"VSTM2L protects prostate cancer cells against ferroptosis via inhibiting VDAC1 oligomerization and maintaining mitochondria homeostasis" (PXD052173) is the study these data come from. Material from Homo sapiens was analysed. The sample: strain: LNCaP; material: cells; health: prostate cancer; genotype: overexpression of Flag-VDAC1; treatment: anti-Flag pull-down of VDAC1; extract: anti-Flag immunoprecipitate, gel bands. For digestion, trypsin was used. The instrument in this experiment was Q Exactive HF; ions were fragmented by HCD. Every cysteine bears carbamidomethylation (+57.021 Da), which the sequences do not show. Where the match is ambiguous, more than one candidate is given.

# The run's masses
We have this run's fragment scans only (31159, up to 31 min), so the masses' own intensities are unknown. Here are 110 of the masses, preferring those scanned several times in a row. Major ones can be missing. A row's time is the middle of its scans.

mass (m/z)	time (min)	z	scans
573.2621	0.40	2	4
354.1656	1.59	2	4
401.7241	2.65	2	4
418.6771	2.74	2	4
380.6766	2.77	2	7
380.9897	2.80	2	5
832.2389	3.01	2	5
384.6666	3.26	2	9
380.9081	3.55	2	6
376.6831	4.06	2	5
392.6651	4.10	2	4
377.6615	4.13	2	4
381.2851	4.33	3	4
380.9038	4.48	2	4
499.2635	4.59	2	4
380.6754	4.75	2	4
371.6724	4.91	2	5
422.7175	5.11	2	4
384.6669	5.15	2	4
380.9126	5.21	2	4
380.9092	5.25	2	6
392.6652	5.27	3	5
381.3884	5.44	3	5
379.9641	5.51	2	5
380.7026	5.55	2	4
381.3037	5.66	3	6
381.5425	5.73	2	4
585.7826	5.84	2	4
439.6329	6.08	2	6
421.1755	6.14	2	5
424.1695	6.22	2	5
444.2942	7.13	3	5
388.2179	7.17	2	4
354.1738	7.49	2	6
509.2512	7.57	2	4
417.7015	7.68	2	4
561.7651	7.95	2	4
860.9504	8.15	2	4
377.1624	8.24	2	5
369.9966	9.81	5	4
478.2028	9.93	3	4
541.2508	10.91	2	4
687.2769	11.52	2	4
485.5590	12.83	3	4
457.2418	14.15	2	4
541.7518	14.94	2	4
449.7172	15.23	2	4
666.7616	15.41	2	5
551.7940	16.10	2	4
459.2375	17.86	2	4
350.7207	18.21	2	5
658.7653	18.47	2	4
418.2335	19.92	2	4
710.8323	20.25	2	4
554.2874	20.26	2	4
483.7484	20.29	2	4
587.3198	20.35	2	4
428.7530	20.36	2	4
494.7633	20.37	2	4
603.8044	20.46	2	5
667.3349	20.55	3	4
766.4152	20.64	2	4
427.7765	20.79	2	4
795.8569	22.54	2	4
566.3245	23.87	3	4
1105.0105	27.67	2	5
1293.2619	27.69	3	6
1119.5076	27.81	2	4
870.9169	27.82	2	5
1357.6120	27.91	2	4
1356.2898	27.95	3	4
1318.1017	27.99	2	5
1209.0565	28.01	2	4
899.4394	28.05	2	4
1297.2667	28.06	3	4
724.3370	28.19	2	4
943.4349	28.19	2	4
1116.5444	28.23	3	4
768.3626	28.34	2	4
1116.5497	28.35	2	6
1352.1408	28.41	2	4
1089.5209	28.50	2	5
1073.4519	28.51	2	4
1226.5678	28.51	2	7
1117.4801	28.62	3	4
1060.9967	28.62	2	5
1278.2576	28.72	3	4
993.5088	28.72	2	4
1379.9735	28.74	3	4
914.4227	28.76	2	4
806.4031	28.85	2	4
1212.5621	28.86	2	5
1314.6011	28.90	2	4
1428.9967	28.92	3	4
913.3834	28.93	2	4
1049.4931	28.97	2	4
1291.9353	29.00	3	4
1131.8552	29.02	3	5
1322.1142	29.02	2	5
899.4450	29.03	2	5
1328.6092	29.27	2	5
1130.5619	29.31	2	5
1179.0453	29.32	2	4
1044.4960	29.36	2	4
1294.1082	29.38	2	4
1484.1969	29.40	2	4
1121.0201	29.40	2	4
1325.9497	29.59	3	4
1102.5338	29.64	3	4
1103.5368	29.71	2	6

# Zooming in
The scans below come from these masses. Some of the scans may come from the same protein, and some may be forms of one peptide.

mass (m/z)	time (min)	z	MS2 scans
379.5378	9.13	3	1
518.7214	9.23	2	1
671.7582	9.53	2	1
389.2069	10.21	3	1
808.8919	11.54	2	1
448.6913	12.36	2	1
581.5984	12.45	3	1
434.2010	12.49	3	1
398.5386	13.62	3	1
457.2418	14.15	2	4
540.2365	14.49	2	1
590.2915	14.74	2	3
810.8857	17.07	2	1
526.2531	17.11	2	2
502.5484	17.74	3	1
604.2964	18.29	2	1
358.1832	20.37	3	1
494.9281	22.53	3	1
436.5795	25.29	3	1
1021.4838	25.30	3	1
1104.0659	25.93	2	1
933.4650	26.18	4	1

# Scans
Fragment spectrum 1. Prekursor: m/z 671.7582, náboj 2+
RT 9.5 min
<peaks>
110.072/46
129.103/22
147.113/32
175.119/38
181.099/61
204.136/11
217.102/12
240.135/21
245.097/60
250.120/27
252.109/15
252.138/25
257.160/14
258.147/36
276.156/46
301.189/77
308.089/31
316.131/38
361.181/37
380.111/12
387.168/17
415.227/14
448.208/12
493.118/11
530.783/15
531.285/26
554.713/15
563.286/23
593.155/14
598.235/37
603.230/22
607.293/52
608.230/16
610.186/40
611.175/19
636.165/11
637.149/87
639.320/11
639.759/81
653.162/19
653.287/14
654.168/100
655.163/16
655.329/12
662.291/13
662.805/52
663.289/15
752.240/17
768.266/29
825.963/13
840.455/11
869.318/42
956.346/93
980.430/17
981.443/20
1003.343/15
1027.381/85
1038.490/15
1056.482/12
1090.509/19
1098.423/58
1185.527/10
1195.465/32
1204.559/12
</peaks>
Peaks accounted for: y1-H2O (129.103), y1 (147.113), b2-CH4SO (181.099), a2 (217.102), internal PAA (240.135), b2 (245.097), y2-H2O (258.147), y2 (276.156), b3 (316.131), b4 (387.168), y4 (448.208), internal CCGD (493.118), y11++ (598.235), y5 (608.230), parent-CH4SO++ (639.759), y6 (768.266), y7 (869.318), y8 (956.346), y9 (1027.381), y10 (1098.423), y11 (1195.465)
Candidates:
1. M(ox)PAASTCCGDEK | very high
Source protein: Protein transport protein Sec16A (SEC16A, O15027)

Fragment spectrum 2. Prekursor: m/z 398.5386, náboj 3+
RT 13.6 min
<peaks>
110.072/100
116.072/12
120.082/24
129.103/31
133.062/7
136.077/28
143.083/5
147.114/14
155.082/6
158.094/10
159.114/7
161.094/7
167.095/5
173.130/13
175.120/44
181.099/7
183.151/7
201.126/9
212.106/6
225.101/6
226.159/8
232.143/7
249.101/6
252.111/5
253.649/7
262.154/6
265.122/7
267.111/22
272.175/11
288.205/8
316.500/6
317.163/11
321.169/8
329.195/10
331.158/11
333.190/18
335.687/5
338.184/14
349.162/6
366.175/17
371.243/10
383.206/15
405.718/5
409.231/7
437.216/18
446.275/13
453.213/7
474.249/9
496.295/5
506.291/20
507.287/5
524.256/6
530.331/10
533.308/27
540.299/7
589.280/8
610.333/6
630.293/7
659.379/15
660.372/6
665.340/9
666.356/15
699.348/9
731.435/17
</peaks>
Peaks accounted for: imm H (110.072), y1-NH3 (158.094), y1 (175.120), a2 (201.126), y2 (262.154), b6++ (331.158), y3 (333.190), y6++ (335.687), a3 (338.184), b3 (366.175), y8-H2O++ (405.718), y4 (446.275), b4 (453.213), y9-H2O++ (474.249), b5 (524.256), y5 (533.308)
Candidates:
1. (fo)-SLHSAHSLASR | low
2. SLHS(fo)AHSLASR | very low
3. S(fo)LHSAHSLASR | very low
Localization is not certain.
Source protein: Protein transport protein Sec16A (SEC16A, O15027)

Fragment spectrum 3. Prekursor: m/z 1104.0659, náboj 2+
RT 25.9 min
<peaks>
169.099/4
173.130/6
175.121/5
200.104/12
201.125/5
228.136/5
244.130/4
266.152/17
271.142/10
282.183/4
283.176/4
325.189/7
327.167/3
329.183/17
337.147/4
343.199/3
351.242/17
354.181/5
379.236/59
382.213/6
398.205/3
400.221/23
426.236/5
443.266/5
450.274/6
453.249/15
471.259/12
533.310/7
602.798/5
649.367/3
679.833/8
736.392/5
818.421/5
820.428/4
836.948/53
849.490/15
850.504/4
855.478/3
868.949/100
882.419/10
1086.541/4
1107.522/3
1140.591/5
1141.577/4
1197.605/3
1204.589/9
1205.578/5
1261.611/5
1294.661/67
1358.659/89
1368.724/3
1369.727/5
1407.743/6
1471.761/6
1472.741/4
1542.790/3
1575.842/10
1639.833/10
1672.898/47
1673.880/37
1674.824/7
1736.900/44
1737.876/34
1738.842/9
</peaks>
Peaks accounted for: internal AP (169.099), a2 (173.130), y1 (175.121), internal QA (200.104), b2 (201.125), internal VQ (228.136), internal APP (266.152), internal QAA (271.142), internal PAL (282.183), internal GAPV (325.189), b3 (329.183), internal PPAL (379.236), b4-H2O (382.213), b4 (400.221), a5 (443.266), b5-H2O (453.249), b5 (471.259), internal PPALPG (533.310), y11++ (602.798), y13++ (679.833), b8 (736.392), y7-CH4SO (818.421), y16++ (820.428), y17-CH4SO++ (836.948), b9 (849.490), y17++ (868.949), y7 (882.419), y10 (1107.522), y11-CH4SO (1140.591), y12-CH4SO (1197.605), y11 (1204.589), y12 (1261.611), y13-CH4SO (1294.661), y13 (1358.659), y14-CH4SO (1407.743), y14 (1471.761), y15 (1542.790), y16-CH4SO (1575.842), y16 (1639.833), y17-CH4SO (1672.898), y17 (1736.900)
Candidates:
1. TVQAAPPALPGPPGAPVNM(ox)YSR | very high
Source protein: Protein transport protein Sec16A (SEC16A, O15027)

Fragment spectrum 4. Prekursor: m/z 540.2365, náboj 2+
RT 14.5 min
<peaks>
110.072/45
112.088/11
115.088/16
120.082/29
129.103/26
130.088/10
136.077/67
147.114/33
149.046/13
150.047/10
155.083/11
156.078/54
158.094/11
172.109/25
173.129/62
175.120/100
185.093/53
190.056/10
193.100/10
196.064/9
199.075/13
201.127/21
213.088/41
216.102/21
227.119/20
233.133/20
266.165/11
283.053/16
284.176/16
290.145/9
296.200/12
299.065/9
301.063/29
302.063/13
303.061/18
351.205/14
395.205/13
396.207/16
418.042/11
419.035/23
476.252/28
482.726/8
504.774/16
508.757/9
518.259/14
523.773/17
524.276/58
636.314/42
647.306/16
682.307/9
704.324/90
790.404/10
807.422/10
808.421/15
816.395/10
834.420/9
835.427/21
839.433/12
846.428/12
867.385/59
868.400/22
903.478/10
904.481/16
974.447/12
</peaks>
Peaks accounted for: imm R-NH3 (112.088), imm Y (136.077), y1-NH3 (158.094), y1 (175.120), a2 (185.093), b2 (213.088), y2 (290.145), y8++ (482.726), y4 (518.259), y5 (647.306), y6 (704.324), y7 (867.385)
Candidates:
1. DPYGEEVDR | very high
Source protein: Protein transport protein Sec16A (SEC16A, O15027)

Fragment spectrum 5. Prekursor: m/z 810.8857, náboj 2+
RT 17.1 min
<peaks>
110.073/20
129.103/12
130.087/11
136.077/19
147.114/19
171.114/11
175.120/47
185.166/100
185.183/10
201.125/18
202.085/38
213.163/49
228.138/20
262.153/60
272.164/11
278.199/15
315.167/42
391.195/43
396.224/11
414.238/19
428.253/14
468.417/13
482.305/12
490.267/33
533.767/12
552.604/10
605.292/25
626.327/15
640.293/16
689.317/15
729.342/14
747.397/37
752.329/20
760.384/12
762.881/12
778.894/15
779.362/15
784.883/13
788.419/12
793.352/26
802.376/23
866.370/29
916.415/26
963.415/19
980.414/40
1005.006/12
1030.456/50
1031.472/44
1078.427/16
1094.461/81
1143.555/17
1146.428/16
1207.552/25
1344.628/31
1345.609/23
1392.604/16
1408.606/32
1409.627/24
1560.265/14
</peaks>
Peaks accounted for: y1 (175.120), a2 (185.166), internal LS (201.125), internal SN (202.085), b2 (213.163), y2 (262.153), internal LSN (315.167), y3 (391.195), b4-H2O (396.224), b4 (414.238), internal LSNL (428.253), y4 (490.267), y5 (605.292), y6 (752.329), parent-CH4SO++ (778.894), parent-NH3++ (802.376), y7 (866.370), y8-CH4SO (916.415), y8 (980.414), y9-CH4SO (1030.456), y9 (1094.461), y10 (1207.552), y12-CH4SO (1344.628), y12 (1408.606)
Candidates:
1. VLSNLNNNM(ox)DVESR | very high
Source protein: Protein transport protein Sec16A (SEC16A, O15027)

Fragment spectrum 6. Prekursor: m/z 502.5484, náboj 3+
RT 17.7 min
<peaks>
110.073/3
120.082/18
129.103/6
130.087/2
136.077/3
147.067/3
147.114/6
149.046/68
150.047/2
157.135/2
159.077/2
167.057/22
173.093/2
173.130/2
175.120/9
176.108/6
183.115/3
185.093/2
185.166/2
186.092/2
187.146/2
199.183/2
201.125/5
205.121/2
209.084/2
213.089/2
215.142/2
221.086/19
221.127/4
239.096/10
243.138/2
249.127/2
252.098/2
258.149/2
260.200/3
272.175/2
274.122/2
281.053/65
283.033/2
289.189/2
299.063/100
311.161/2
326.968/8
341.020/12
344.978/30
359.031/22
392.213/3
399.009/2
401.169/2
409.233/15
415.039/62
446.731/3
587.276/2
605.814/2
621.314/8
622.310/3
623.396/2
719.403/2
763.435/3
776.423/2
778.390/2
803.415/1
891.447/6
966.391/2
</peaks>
Peaks accounted for: imm H (110.073), imm F (120.082), y1 (175.120), y3++ (205.121), a2 (221.127), b2 (249.127), y5++ (311.161), y3 (409.233), y5 (621.314), y8 (966.391)
Candidates:
1. FTGSFDDDPDPHR | high
Source protein: Protein transport protein Sec16A (SEC16A, O15027)

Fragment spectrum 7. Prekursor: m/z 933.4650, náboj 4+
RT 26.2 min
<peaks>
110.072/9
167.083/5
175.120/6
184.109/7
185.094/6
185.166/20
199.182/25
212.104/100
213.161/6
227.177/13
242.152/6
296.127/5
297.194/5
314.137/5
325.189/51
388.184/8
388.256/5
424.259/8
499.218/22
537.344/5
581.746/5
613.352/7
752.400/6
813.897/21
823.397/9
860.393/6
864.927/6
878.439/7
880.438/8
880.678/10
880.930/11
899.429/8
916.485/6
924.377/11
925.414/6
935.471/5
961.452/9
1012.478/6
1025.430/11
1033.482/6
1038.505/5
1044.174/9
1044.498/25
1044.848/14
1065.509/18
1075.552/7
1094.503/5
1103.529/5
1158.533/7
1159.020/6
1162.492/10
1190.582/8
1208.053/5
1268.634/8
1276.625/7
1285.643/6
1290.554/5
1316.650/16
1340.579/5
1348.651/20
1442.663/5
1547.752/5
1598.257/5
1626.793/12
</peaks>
Peaks accounted for: imm H (110.072), y1 (175.120), a2 (185.166), b2 (213.161), internal PSE-H2O (296.127), internal PSE (314.137), internal IPN (325.189), b4 (424.259), internal PSEGQ (499.218), b5 (537.344), y9++ (581.746), y23+++ (899.429), y7 (924.377), y8 (1025.430), y28+++ (1065.509), y19++ (1158.533), y9 (1162.492), y20++ (1208.053), y10 (1290.554), y23-CH4SO++ (1316.650), y23++ (1348.651)
Candidates:
1. VIPNLPSEGQPALVEVHSM(ox)EALLQHTSEQEEM(ox)R | high
Source protein: Protein transport protein Sec16A (SEC16A, O15027)

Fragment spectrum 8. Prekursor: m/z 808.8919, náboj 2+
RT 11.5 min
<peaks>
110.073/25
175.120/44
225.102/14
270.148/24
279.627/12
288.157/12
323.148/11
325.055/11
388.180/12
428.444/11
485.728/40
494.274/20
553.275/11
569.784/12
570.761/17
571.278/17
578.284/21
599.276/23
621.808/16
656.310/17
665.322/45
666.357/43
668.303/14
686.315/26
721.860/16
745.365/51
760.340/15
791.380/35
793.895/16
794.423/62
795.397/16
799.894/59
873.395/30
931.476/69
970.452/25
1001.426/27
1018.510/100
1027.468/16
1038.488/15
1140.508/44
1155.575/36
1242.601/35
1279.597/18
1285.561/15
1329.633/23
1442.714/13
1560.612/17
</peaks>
Peaks accounted for: imm H (110.073), y1 (175.120), b3-H2O (270.148), b3 (288.157), y9-NH3++ (569.784), y9++ (578.284), b6 (599.276), y10++ (621.808), y11-H2O++ (656.310), y11++ (665.322), y5 (666.357), b7-H2O (668.303), b7 (686.315), y12++ (721.860), y6 (794.423), parent-H2O++ (799.894), y7 (931.476), y8 (1018.510), y9 (1155.575), y10 (1242.601), b12 (1279.597), y11 (1329.633), y12 (1442.714)
Candidates:
1. SSLSSHSHQSQIYR | very high
Source protein: Protein transport protein Sec16A (SEC16A, O15027)

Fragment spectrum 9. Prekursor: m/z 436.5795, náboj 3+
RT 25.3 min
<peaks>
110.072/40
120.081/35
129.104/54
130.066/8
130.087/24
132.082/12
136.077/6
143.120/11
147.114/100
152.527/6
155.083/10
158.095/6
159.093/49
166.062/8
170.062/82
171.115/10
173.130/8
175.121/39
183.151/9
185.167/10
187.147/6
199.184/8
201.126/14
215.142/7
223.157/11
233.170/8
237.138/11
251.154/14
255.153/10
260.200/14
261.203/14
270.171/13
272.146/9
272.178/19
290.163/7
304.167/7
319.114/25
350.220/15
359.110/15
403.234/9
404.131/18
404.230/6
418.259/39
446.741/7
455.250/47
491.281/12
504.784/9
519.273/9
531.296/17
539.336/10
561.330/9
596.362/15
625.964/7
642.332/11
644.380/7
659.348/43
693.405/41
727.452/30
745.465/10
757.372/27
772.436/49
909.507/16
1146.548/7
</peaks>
Peaks accounted for: imm H (110.072), y1-NH3 (158.095), imm W (159.093), y1 (175.121), a2 (272.178), y2 (304.167), internal LVH (350.220), y3 (403.234), y7-NH3++ (446.741), y7++ (455.250), y8++ (504.784), y4 (531.296), y9++ (561.330), y5-NH3 (642.332), y5 (659.348), y6 (772.436), y7 (909.507)
Candidates:
1. WLVHLQQVER | very high
Source protein: Protein transport protein Sec16A (SEC16A, O15027)

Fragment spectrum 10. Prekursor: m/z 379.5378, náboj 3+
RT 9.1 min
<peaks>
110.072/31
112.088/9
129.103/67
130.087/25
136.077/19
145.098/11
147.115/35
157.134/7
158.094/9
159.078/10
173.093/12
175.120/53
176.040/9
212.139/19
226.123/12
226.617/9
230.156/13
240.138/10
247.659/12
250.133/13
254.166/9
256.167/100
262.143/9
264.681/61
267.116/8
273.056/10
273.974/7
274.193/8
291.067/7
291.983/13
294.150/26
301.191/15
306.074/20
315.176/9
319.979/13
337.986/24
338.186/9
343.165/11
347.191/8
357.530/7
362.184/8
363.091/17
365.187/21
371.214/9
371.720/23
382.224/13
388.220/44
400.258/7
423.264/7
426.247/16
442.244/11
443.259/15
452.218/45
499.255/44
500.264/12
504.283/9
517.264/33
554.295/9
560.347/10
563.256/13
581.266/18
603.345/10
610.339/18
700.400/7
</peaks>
Peaks accounted for: b2++ (129.103), y1-NH3 (130.087), y1 (147.115), y4++ (226.617), y2 (294.150), y3-CH4SO (301.191), y3 (365.187), y4-CH4SO (388.220), b4 (443.259), y4 (452.218), y5-CH4SO (517.264), y5-H2O (563.256), y5 (581.266)
Candidates:
1. KKDALESAM(ox)K | very high
Source protein: Protein transport protein Sec16A (SEC16A, O15027)

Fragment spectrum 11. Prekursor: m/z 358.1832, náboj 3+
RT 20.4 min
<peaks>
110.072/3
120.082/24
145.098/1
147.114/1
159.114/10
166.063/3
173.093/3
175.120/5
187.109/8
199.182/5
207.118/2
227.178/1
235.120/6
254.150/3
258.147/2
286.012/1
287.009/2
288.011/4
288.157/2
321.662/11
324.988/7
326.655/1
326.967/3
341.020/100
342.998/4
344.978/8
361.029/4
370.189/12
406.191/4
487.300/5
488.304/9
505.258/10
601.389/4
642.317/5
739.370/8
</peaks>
Peaks accounted for: imm H (110.072), imm F (120.082), y1 (175.120), y5++ (321.662), y6++ (370.189), y3 (406.191), y4 (505.258), y5 (642.317), y6 (739.370)
Candidates:
1. FSVPHVCAR | very high
Source protein: Protein transport protein Sec16A (SEC16A, O15027)

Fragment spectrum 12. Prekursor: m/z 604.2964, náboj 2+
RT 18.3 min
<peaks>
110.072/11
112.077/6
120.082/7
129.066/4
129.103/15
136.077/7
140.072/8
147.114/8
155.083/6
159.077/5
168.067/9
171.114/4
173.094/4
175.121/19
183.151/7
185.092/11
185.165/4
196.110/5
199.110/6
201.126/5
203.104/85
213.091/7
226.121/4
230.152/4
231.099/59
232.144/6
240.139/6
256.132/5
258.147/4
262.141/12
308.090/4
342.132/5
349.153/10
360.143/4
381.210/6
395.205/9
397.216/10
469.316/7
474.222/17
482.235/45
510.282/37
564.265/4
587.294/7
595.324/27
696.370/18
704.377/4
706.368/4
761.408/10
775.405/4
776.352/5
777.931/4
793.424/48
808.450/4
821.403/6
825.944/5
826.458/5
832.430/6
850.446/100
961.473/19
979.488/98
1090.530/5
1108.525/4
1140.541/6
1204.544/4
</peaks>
Peaks accounted for: a1 (129.103), imm Y (136.077), y1 (147.114), a2 (230.152), b2-H2O (240.139), b2 (258.147), y2 (262.141), y3-NH3 (360.143), y4 (474.222), y5 (587.294), y7 (821.403)
Candidates:
1. K(fo)TEAYLPDDK | very low
Source protein: Protein transport protein Sec16A (SEC16A, O15027), if the peptide is right

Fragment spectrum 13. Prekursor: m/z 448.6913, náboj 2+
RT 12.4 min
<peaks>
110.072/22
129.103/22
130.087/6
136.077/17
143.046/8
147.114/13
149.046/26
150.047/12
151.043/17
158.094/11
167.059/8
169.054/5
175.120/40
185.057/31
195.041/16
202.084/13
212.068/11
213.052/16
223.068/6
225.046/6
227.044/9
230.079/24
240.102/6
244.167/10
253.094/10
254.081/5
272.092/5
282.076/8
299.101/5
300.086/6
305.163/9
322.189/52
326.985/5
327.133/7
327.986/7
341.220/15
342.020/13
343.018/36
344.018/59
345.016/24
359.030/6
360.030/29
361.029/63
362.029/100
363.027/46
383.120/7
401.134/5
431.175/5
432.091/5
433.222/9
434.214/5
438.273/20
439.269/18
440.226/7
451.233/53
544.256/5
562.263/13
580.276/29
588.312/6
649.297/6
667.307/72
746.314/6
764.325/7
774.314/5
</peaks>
Peaks accounted for: y1-NH3 (158.094), y1 (175.120), a2 (202.084), b2-H2O (212.068), b2-NH3 (213.052), b2 (230.079), b3-H2O (299.101), b3-NH3 (300.086), y2-NH3 (305.163), y2 (322.189), y3-H2O (433.222), y3 (451.233), y4-H2O (562.263), y4 (580.276), y5-H2O (649.297), y5 (667.307), y6-NH3 (764.325)
Candidates:
1. DNSEEFR | very high
Source protein: Ataxin-2-like protein (ATXN2L, Q8WWM7)

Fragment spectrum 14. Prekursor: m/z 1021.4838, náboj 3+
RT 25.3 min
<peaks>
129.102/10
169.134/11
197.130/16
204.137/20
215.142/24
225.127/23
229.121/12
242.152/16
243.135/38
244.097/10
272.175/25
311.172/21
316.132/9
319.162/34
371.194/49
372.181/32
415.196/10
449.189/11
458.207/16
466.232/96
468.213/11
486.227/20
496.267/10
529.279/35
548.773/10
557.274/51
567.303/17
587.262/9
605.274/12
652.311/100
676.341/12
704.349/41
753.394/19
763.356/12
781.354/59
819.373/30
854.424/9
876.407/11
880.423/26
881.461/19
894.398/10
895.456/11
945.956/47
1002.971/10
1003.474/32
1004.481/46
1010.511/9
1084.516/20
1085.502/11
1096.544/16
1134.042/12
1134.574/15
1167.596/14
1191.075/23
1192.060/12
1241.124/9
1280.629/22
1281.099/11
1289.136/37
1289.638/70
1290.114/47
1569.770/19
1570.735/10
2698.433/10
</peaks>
Peaks accounted for: a2 (215.142), b2-H2O (225.127), b2 (243.135), y2 (272.175), internal NPV (311.172), b3 (372.181), internal ASQQ (415.196), b4-H2O (468.213), b4 (486.227), y4 (496.267), y10++ (548.773), y5 (567.303), y7 (753.394), y8 (881.461), b8 (895.456), y18++ (945.956), y19++ (1002.971), y20++ (1084.516), y10 (1096.544), y21++ (1134.042), y11 (1167.596), y22++ (1191.075), y24-NH3++ (1280.629), y24++ (1289.136), y24++ isotope (1289.638), y15 (1569.770)
Candidates:
1. (fo)-TLENPVNVYNPSHSDSLASQQSVASHPR | moderate
2. T(fo)LENPVNVYNPSHSDSLASQQSVASHPR | very low
Localization is not certain.
Source protein: Protein transport protein Sec16A (SEC16A, O15027), if the peptide is right

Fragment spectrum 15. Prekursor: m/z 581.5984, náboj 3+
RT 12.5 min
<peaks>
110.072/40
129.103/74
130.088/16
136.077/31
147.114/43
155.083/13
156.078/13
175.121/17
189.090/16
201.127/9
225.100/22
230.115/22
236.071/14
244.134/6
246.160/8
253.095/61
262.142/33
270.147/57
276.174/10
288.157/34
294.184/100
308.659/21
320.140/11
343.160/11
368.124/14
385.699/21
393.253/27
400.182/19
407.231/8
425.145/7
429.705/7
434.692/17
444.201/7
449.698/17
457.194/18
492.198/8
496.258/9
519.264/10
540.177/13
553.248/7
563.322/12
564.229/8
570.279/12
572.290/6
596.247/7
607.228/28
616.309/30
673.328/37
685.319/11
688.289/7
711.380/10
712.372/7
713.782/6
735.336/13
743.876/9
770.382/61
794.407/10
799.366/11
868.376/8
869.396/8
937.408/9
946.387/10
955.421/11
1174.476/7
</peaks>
Peaks accounted for: imm H (110.072), a2 (155.083), y1 (175.121), y2 (246.160), y6++ (308.659), b3 (320.140), b6++ (343.160), y8++ (385.699), b7++ (400.182), b8-H2O++ (434.692), b4 (457.194), y5 (519.264), b5 (570.279), y6 (616.309), y7 (673.328), b6 (685.319), y8 (770.382), b7 (799.366), b8-H2O (868.376), b9-H2O (955.421)
Candidates:
1. (fo)-GPHHLDNSSPGPGSEAR | moderate
Source protein: Ataxin-2-like protein (ATXN2L, Q8WWM7), if the peptide is right

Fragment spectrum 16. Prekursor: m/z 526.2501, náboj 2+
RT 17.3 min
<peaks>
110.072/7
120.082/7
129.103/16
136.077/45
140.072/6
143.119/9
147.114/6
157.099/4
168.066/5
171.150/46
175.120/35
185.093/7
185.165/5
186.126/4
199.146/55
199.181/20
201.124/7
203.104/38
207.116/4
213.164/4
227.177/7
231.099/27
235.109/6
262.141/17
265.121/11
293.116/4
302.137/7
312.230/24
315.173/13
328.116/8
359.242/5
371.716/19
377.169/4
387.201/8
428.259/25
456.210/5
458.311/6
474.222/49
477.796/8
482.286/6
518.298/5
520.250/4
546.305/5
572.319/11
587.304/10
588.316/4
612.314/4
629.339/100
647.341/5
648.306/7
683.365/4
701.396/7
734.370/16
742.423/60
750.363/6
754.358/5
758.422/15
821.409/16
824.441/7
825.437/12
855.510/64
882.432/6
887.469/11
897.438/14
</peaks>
Peaks accounted for: y1-H2O (129.103), imm Y (136.077), y1 (147.114), a2 (203.104), b2 (231.099), y2 (262.141), b3 (302.137), internal PDD (328.116), y3 (377.169), y4-H2O (456.210), y4 (474.222), y5 (587.304), y7 (821.409)
Candidates:
1. TEAYLPDDK | very high
Source protein: Protein transport protein Sec16A (SEC16A, O15027)

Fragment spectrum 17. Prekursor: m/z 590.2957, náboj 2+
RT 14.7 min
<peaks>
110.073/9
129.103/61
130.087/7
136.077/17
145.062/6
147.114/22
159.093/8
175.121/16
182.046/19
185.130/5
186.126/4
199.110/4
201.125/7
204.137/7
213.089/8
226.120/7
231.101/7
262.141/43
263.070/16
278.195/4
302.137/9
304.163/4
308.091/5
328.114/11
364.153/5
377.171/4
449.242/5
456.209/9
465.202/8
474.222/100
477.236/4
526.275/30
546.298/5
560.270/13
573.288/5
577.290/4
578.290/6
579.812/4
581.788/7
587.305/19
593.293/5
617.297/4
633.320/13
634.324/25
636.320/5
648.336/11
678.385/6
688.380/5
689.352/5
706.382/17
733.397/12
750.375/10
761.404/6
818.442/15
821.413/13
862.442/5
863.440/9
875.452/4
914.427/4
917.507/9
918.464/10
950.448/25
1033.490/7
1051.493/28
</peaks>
Relative to scan 16, this peptide measures about 128.09 Da heavier. Shared peaks include that scan's y1, y2, y3, y4, y5 and y7.
Peaks accounted for: y1-H2O (129.103), y1-NH3 (130.087), imm Y (136.077), y1 (147.114), internal PD (213.089), y2 (262.141), internal TEA (302.137), internal PDD (328.114), internal EAY (364.153), y3 (377.171), y4-H2O (456.209), internal TEAY (465.202), y4 (474.222), internal EAYL (477.236), parent-NH3++ (581.788), y5 (587.305), b5 (593.293), a6 (678.385), b6-H2O (688.380), b6-NH3 (689.352), b6 (706.382), y6 (750.375), y7 (821.413), b8 (918.464), y8 (950.448), b9 (1033.490), y9 (1051.493)
Candidates:
1. KTEAYLPDDK | very high
Source protein: Protein transport protein Sec16A (SEC16A, O15027)

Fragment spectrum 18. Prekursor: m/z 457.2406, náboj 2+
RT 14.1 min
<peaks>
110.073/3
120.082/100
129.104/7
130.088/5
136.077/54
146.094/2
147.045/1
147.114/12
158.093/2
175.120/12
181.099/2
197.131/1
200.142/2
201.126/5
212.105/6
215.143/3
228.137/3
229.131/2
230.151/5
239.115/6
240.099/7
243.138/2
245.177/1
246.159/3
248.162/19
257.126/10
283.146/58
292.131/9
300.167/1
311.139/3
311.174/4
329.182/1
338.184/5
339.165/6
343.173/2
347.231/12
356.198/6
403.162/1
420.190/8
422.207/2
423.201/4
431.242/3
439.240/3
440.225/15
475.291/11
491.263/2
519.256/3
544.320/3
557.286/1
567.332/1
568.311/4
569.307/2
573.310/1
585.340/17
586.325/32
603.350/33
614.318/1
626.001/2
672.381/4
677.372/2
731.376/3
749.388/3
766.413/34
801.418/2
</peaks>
Peaks accounted for: imm F (120.082), y1-H2O (129.104), y1-NH3 (130.088), imm Y (136.077), y1 (147.114), internal QV-CO (200.142), internal VT (201.126), internal QV (228.137), internal QQ-CO (229.131), y2-H2O (230.151), y2 (248.162), internal QQ (257.126), a2 (283.146), internal YQ (292.131), b2 (311.139), internal QVT-H2O (311.174), internal QVT (329.182), y3 (347.231), internal QQV (356.198), internal YQQ (420.190), y4 (475.291), internal YQQV (519.256), y5-H2O (585.340), y5-NH3 (586.325), y5 (603.350), y6-NH3 (749.388), y6 (766.413)
Candidates:
1. FYQQVTK | very high
Source protein: Protein transport protein Sec16A (SEC16A, O15027)

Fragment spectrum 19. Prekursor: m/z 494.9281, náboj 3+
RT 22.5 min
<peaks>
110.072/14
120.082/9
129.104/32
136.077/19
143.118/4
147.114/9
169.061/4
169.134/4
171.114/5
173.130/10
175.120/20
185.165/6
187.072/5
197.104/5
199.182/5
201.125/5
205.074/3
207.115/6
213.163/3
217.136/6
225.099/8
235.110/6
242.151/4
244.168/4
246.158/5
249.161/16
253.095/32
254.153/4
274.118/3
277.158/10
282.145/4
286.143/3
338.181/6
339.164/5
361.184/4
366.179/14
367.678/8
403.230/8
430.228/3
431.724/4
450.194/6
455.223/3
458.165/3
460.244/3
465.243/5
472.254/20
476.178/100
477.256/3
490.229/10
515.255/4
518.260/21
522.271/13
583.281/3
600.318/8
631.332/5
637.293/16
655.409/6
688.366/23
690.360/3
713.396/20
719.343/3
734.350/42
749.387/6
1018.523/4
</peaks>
Peaks accounted for: imm H (110.072), imm F (120.082), y1 (175.120), a2 (225.099), b2 (253.095), a3 (338.181), y3 (361.184), b3 (366.179), y6++ (367.678), y7++ (431.724), b4 (465.243), y8-H2O++ (472.254), y4 (490.229), b5 (522.271), y5 (637.293), y6 (734.350), y9 (1018.523)
Candidates:
1. (fo)-SHLVGVKPFEADR | moderate
2. S(fo)HLVGVKPFEADR | very low
Localization is not certain.
Source protein: Protein transport protein Sec16A (SEC16A, O15027)

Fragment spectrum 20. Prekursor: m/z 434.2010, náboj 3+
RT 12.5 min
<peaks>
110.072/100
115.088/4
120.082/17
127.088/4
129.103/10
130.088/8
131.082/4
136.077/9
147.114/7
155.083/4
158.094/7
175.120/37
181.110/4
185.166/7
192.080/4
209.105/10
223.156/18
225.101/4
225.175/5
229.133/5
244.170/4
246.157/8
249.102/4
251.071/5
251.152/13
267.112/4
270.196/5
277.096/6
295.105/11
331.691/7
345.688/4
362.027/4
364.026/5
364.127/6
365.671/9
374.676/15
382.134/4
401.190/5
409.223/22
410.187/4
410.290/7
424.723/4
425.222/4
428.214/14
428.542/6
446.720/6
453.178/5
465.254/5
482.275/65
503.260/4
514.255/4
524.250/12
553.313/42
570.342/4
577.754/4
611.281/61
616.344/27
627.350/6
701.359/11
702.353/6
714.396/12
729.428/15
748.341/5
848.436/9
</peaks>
Peaks accounted for: -
Candidates: no confident match

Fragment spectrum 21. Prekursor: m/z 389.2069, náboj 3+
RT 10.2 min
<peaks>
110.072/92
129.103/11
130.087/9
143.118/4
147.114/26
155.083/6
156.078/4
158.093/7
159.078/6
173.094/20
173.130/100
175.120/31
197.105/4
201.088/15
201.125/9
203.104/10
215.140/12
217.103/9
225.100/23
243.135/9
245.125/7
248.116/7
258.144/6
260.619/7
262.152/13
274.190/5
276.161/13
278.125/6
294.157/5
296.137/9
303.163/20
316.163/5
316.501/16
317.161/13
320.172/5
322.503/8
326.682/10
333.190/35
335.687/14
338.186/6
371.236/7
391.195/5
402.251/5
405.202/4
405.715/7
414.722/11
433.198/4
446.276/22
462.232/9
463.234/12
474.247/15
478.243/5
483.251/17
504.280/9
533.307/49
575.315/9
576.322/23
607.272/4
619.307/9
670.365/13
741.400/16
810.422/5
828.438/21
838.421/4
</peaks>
Peaks accounted for: imm H (110.072), y1-NH3 (158.093), internal SA (159.078), a2 (173.130), y1 (175.120), internal HS-CO (197.105), b2 (201.125), internal HS (225.100), y2-NH3 (245.125), y2 (262.152), internal HSA-H2O (278.125), internal HSA (296.137), y3-NH3 (316.163), b6++ (317.161), b3-H2O (320.172), y9+++ (322.503), y6-H2O++ (326.682), y3 (333.190), y6++ (335.687), b3 (338.186), y8-H2O++ (405.715), y8++ (414.722), internal HSAH (433.198), y4 (446.276), y9-H2O++ (474.247), b5-H2O (478.243), y9++ (483.251), y5 (533.307), y6 (670.365), y7 (741.400), y8-H2O (810.422), y8 (828.438)
Candidates:
1. SLHSAHSLASR | very high
Source protein: Protein transport protein Sec16A (SEC16A, O15027)

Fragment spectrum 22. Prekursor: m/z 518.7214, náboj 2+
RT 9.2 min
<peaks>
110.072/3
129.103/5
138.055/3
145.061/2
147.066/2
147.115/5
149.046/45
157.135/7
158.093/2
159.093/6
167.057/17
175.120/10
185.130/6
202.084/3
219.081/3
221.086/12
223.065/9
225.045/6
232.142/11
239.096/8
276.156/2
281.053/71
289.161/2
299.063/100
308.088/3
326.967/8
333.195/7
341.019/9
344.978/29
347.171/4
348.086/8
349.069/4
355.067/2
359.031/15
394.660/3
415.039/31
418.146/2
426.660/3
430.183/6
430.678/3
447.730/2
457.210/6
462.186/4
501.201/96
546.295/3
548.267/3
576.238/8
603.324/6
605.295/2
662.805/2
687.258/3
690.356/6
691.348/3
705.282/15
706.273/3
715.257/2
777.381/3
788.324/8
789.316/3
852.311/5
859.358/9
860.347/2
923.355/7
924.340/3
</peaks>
Peaks accounted for: a2 (157.135), y1-NH3 (158.093), y1 (175.120), b2 (185.130), y2 (232.142), y3 (347.171), y7-CH4SO++ (394.660), y7-NH3++ (418.146), y7++ (426.660), y4 (462.186), y5 (576.238), y6-H2O (687.258), y6 (705.282), y7-CH4SO (788.324), y7 (852.311), y8-CH4SO (859.358), y8 (923.355)
Candidates:
1. IAM(ox)ENDDGR | high
Source protein: Ataxin-2-like protein (ATXN2L, Q8WWM7)

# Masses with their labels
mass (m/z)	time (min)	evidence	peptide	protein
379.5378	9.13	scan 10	KKDALESAM(ox)K	SEC16A
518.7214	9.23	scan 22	IAM(ox)ENDDGR	ATXN2L
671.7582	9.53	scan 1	M(ox)PAASTCCGDEK	SEC16A
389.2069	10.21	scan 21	SLHSAHSLASR	SEC16A
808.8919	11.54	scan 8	SSLSSHSHQSQIYR	SEC16A
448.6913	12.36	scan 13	DNSEEFR	ATXN2L
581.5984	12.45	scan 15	(fo)-GPHHLDNSSPGPGSEAR (uncertain)	ATXN2L, if the peptide is right
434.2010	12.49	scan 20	unassigned	-
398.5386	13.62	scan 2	(fo)-SLHSAHSLASR (site uncertain)	SEC16A
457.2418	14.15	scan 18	FYQQVTK	SEC16A
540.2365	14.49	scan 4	DPYGEEVDR	SEC16A
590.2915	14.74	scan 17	KTEAYLPDDK	SEC16A
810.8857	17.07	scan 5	VLSNLNNNM(ox)DVESR	SEC16A
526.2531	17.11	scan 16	TEAYLPDDK	SEC16A
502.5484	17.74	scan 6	FTGSFDDDPDPHR	SEC16A
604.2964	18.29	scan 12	K(fo)TEAYLPDDK (only a guess)	SEC16A, if the peptide is right
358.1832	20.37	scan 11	FSVPHVCAR	SEC16A
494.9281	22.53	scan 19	(fo)-SHLVGVKPFEADR (site uncertain)	SEC16A
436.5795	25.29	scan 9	WLVHLQQVER	SEC16A
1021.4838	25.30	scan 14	(fo)-TLENPVNVYNPSHSDSLASQQSVASHPR (uncertain)	SEC16A, if the peptide is right
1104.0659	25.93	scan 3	TVQAAPPALPGPPGAPVNM(ox)YSR	SEC16A
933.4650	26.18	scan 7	VIPNLPSEGQPALVEVHSM(ox)EALLQHTSEQEEM(ox)R	SEC16A

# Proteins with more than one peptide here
- Scans 1, 2, 3, 4, 5, 6, 7, 8, 9, 10, 11, 16, 17, 18, 19 and 21: 15 peptides of Protein transport protein Sec16A (SEC16A, O15027). These scans cover residues 616-628, 1040-1046, 1324-1345, 1356-1366, 1368-1381, 1445-1453, 1463-1495, 1630-1639, 1686-1697, 1708-1721, 1876-1885, 2118-2127 and 2163-2184 of its 2357 residues. Scans 12 and 14 may belong here too.
- Scans 13 and 22: 2 peptides of Ataxin-2-like protein (ATXN2L, Q8WWM7). These scans cover residues 284-290 and 313-321 of its 1075 residues. Scan 15 may belong here too.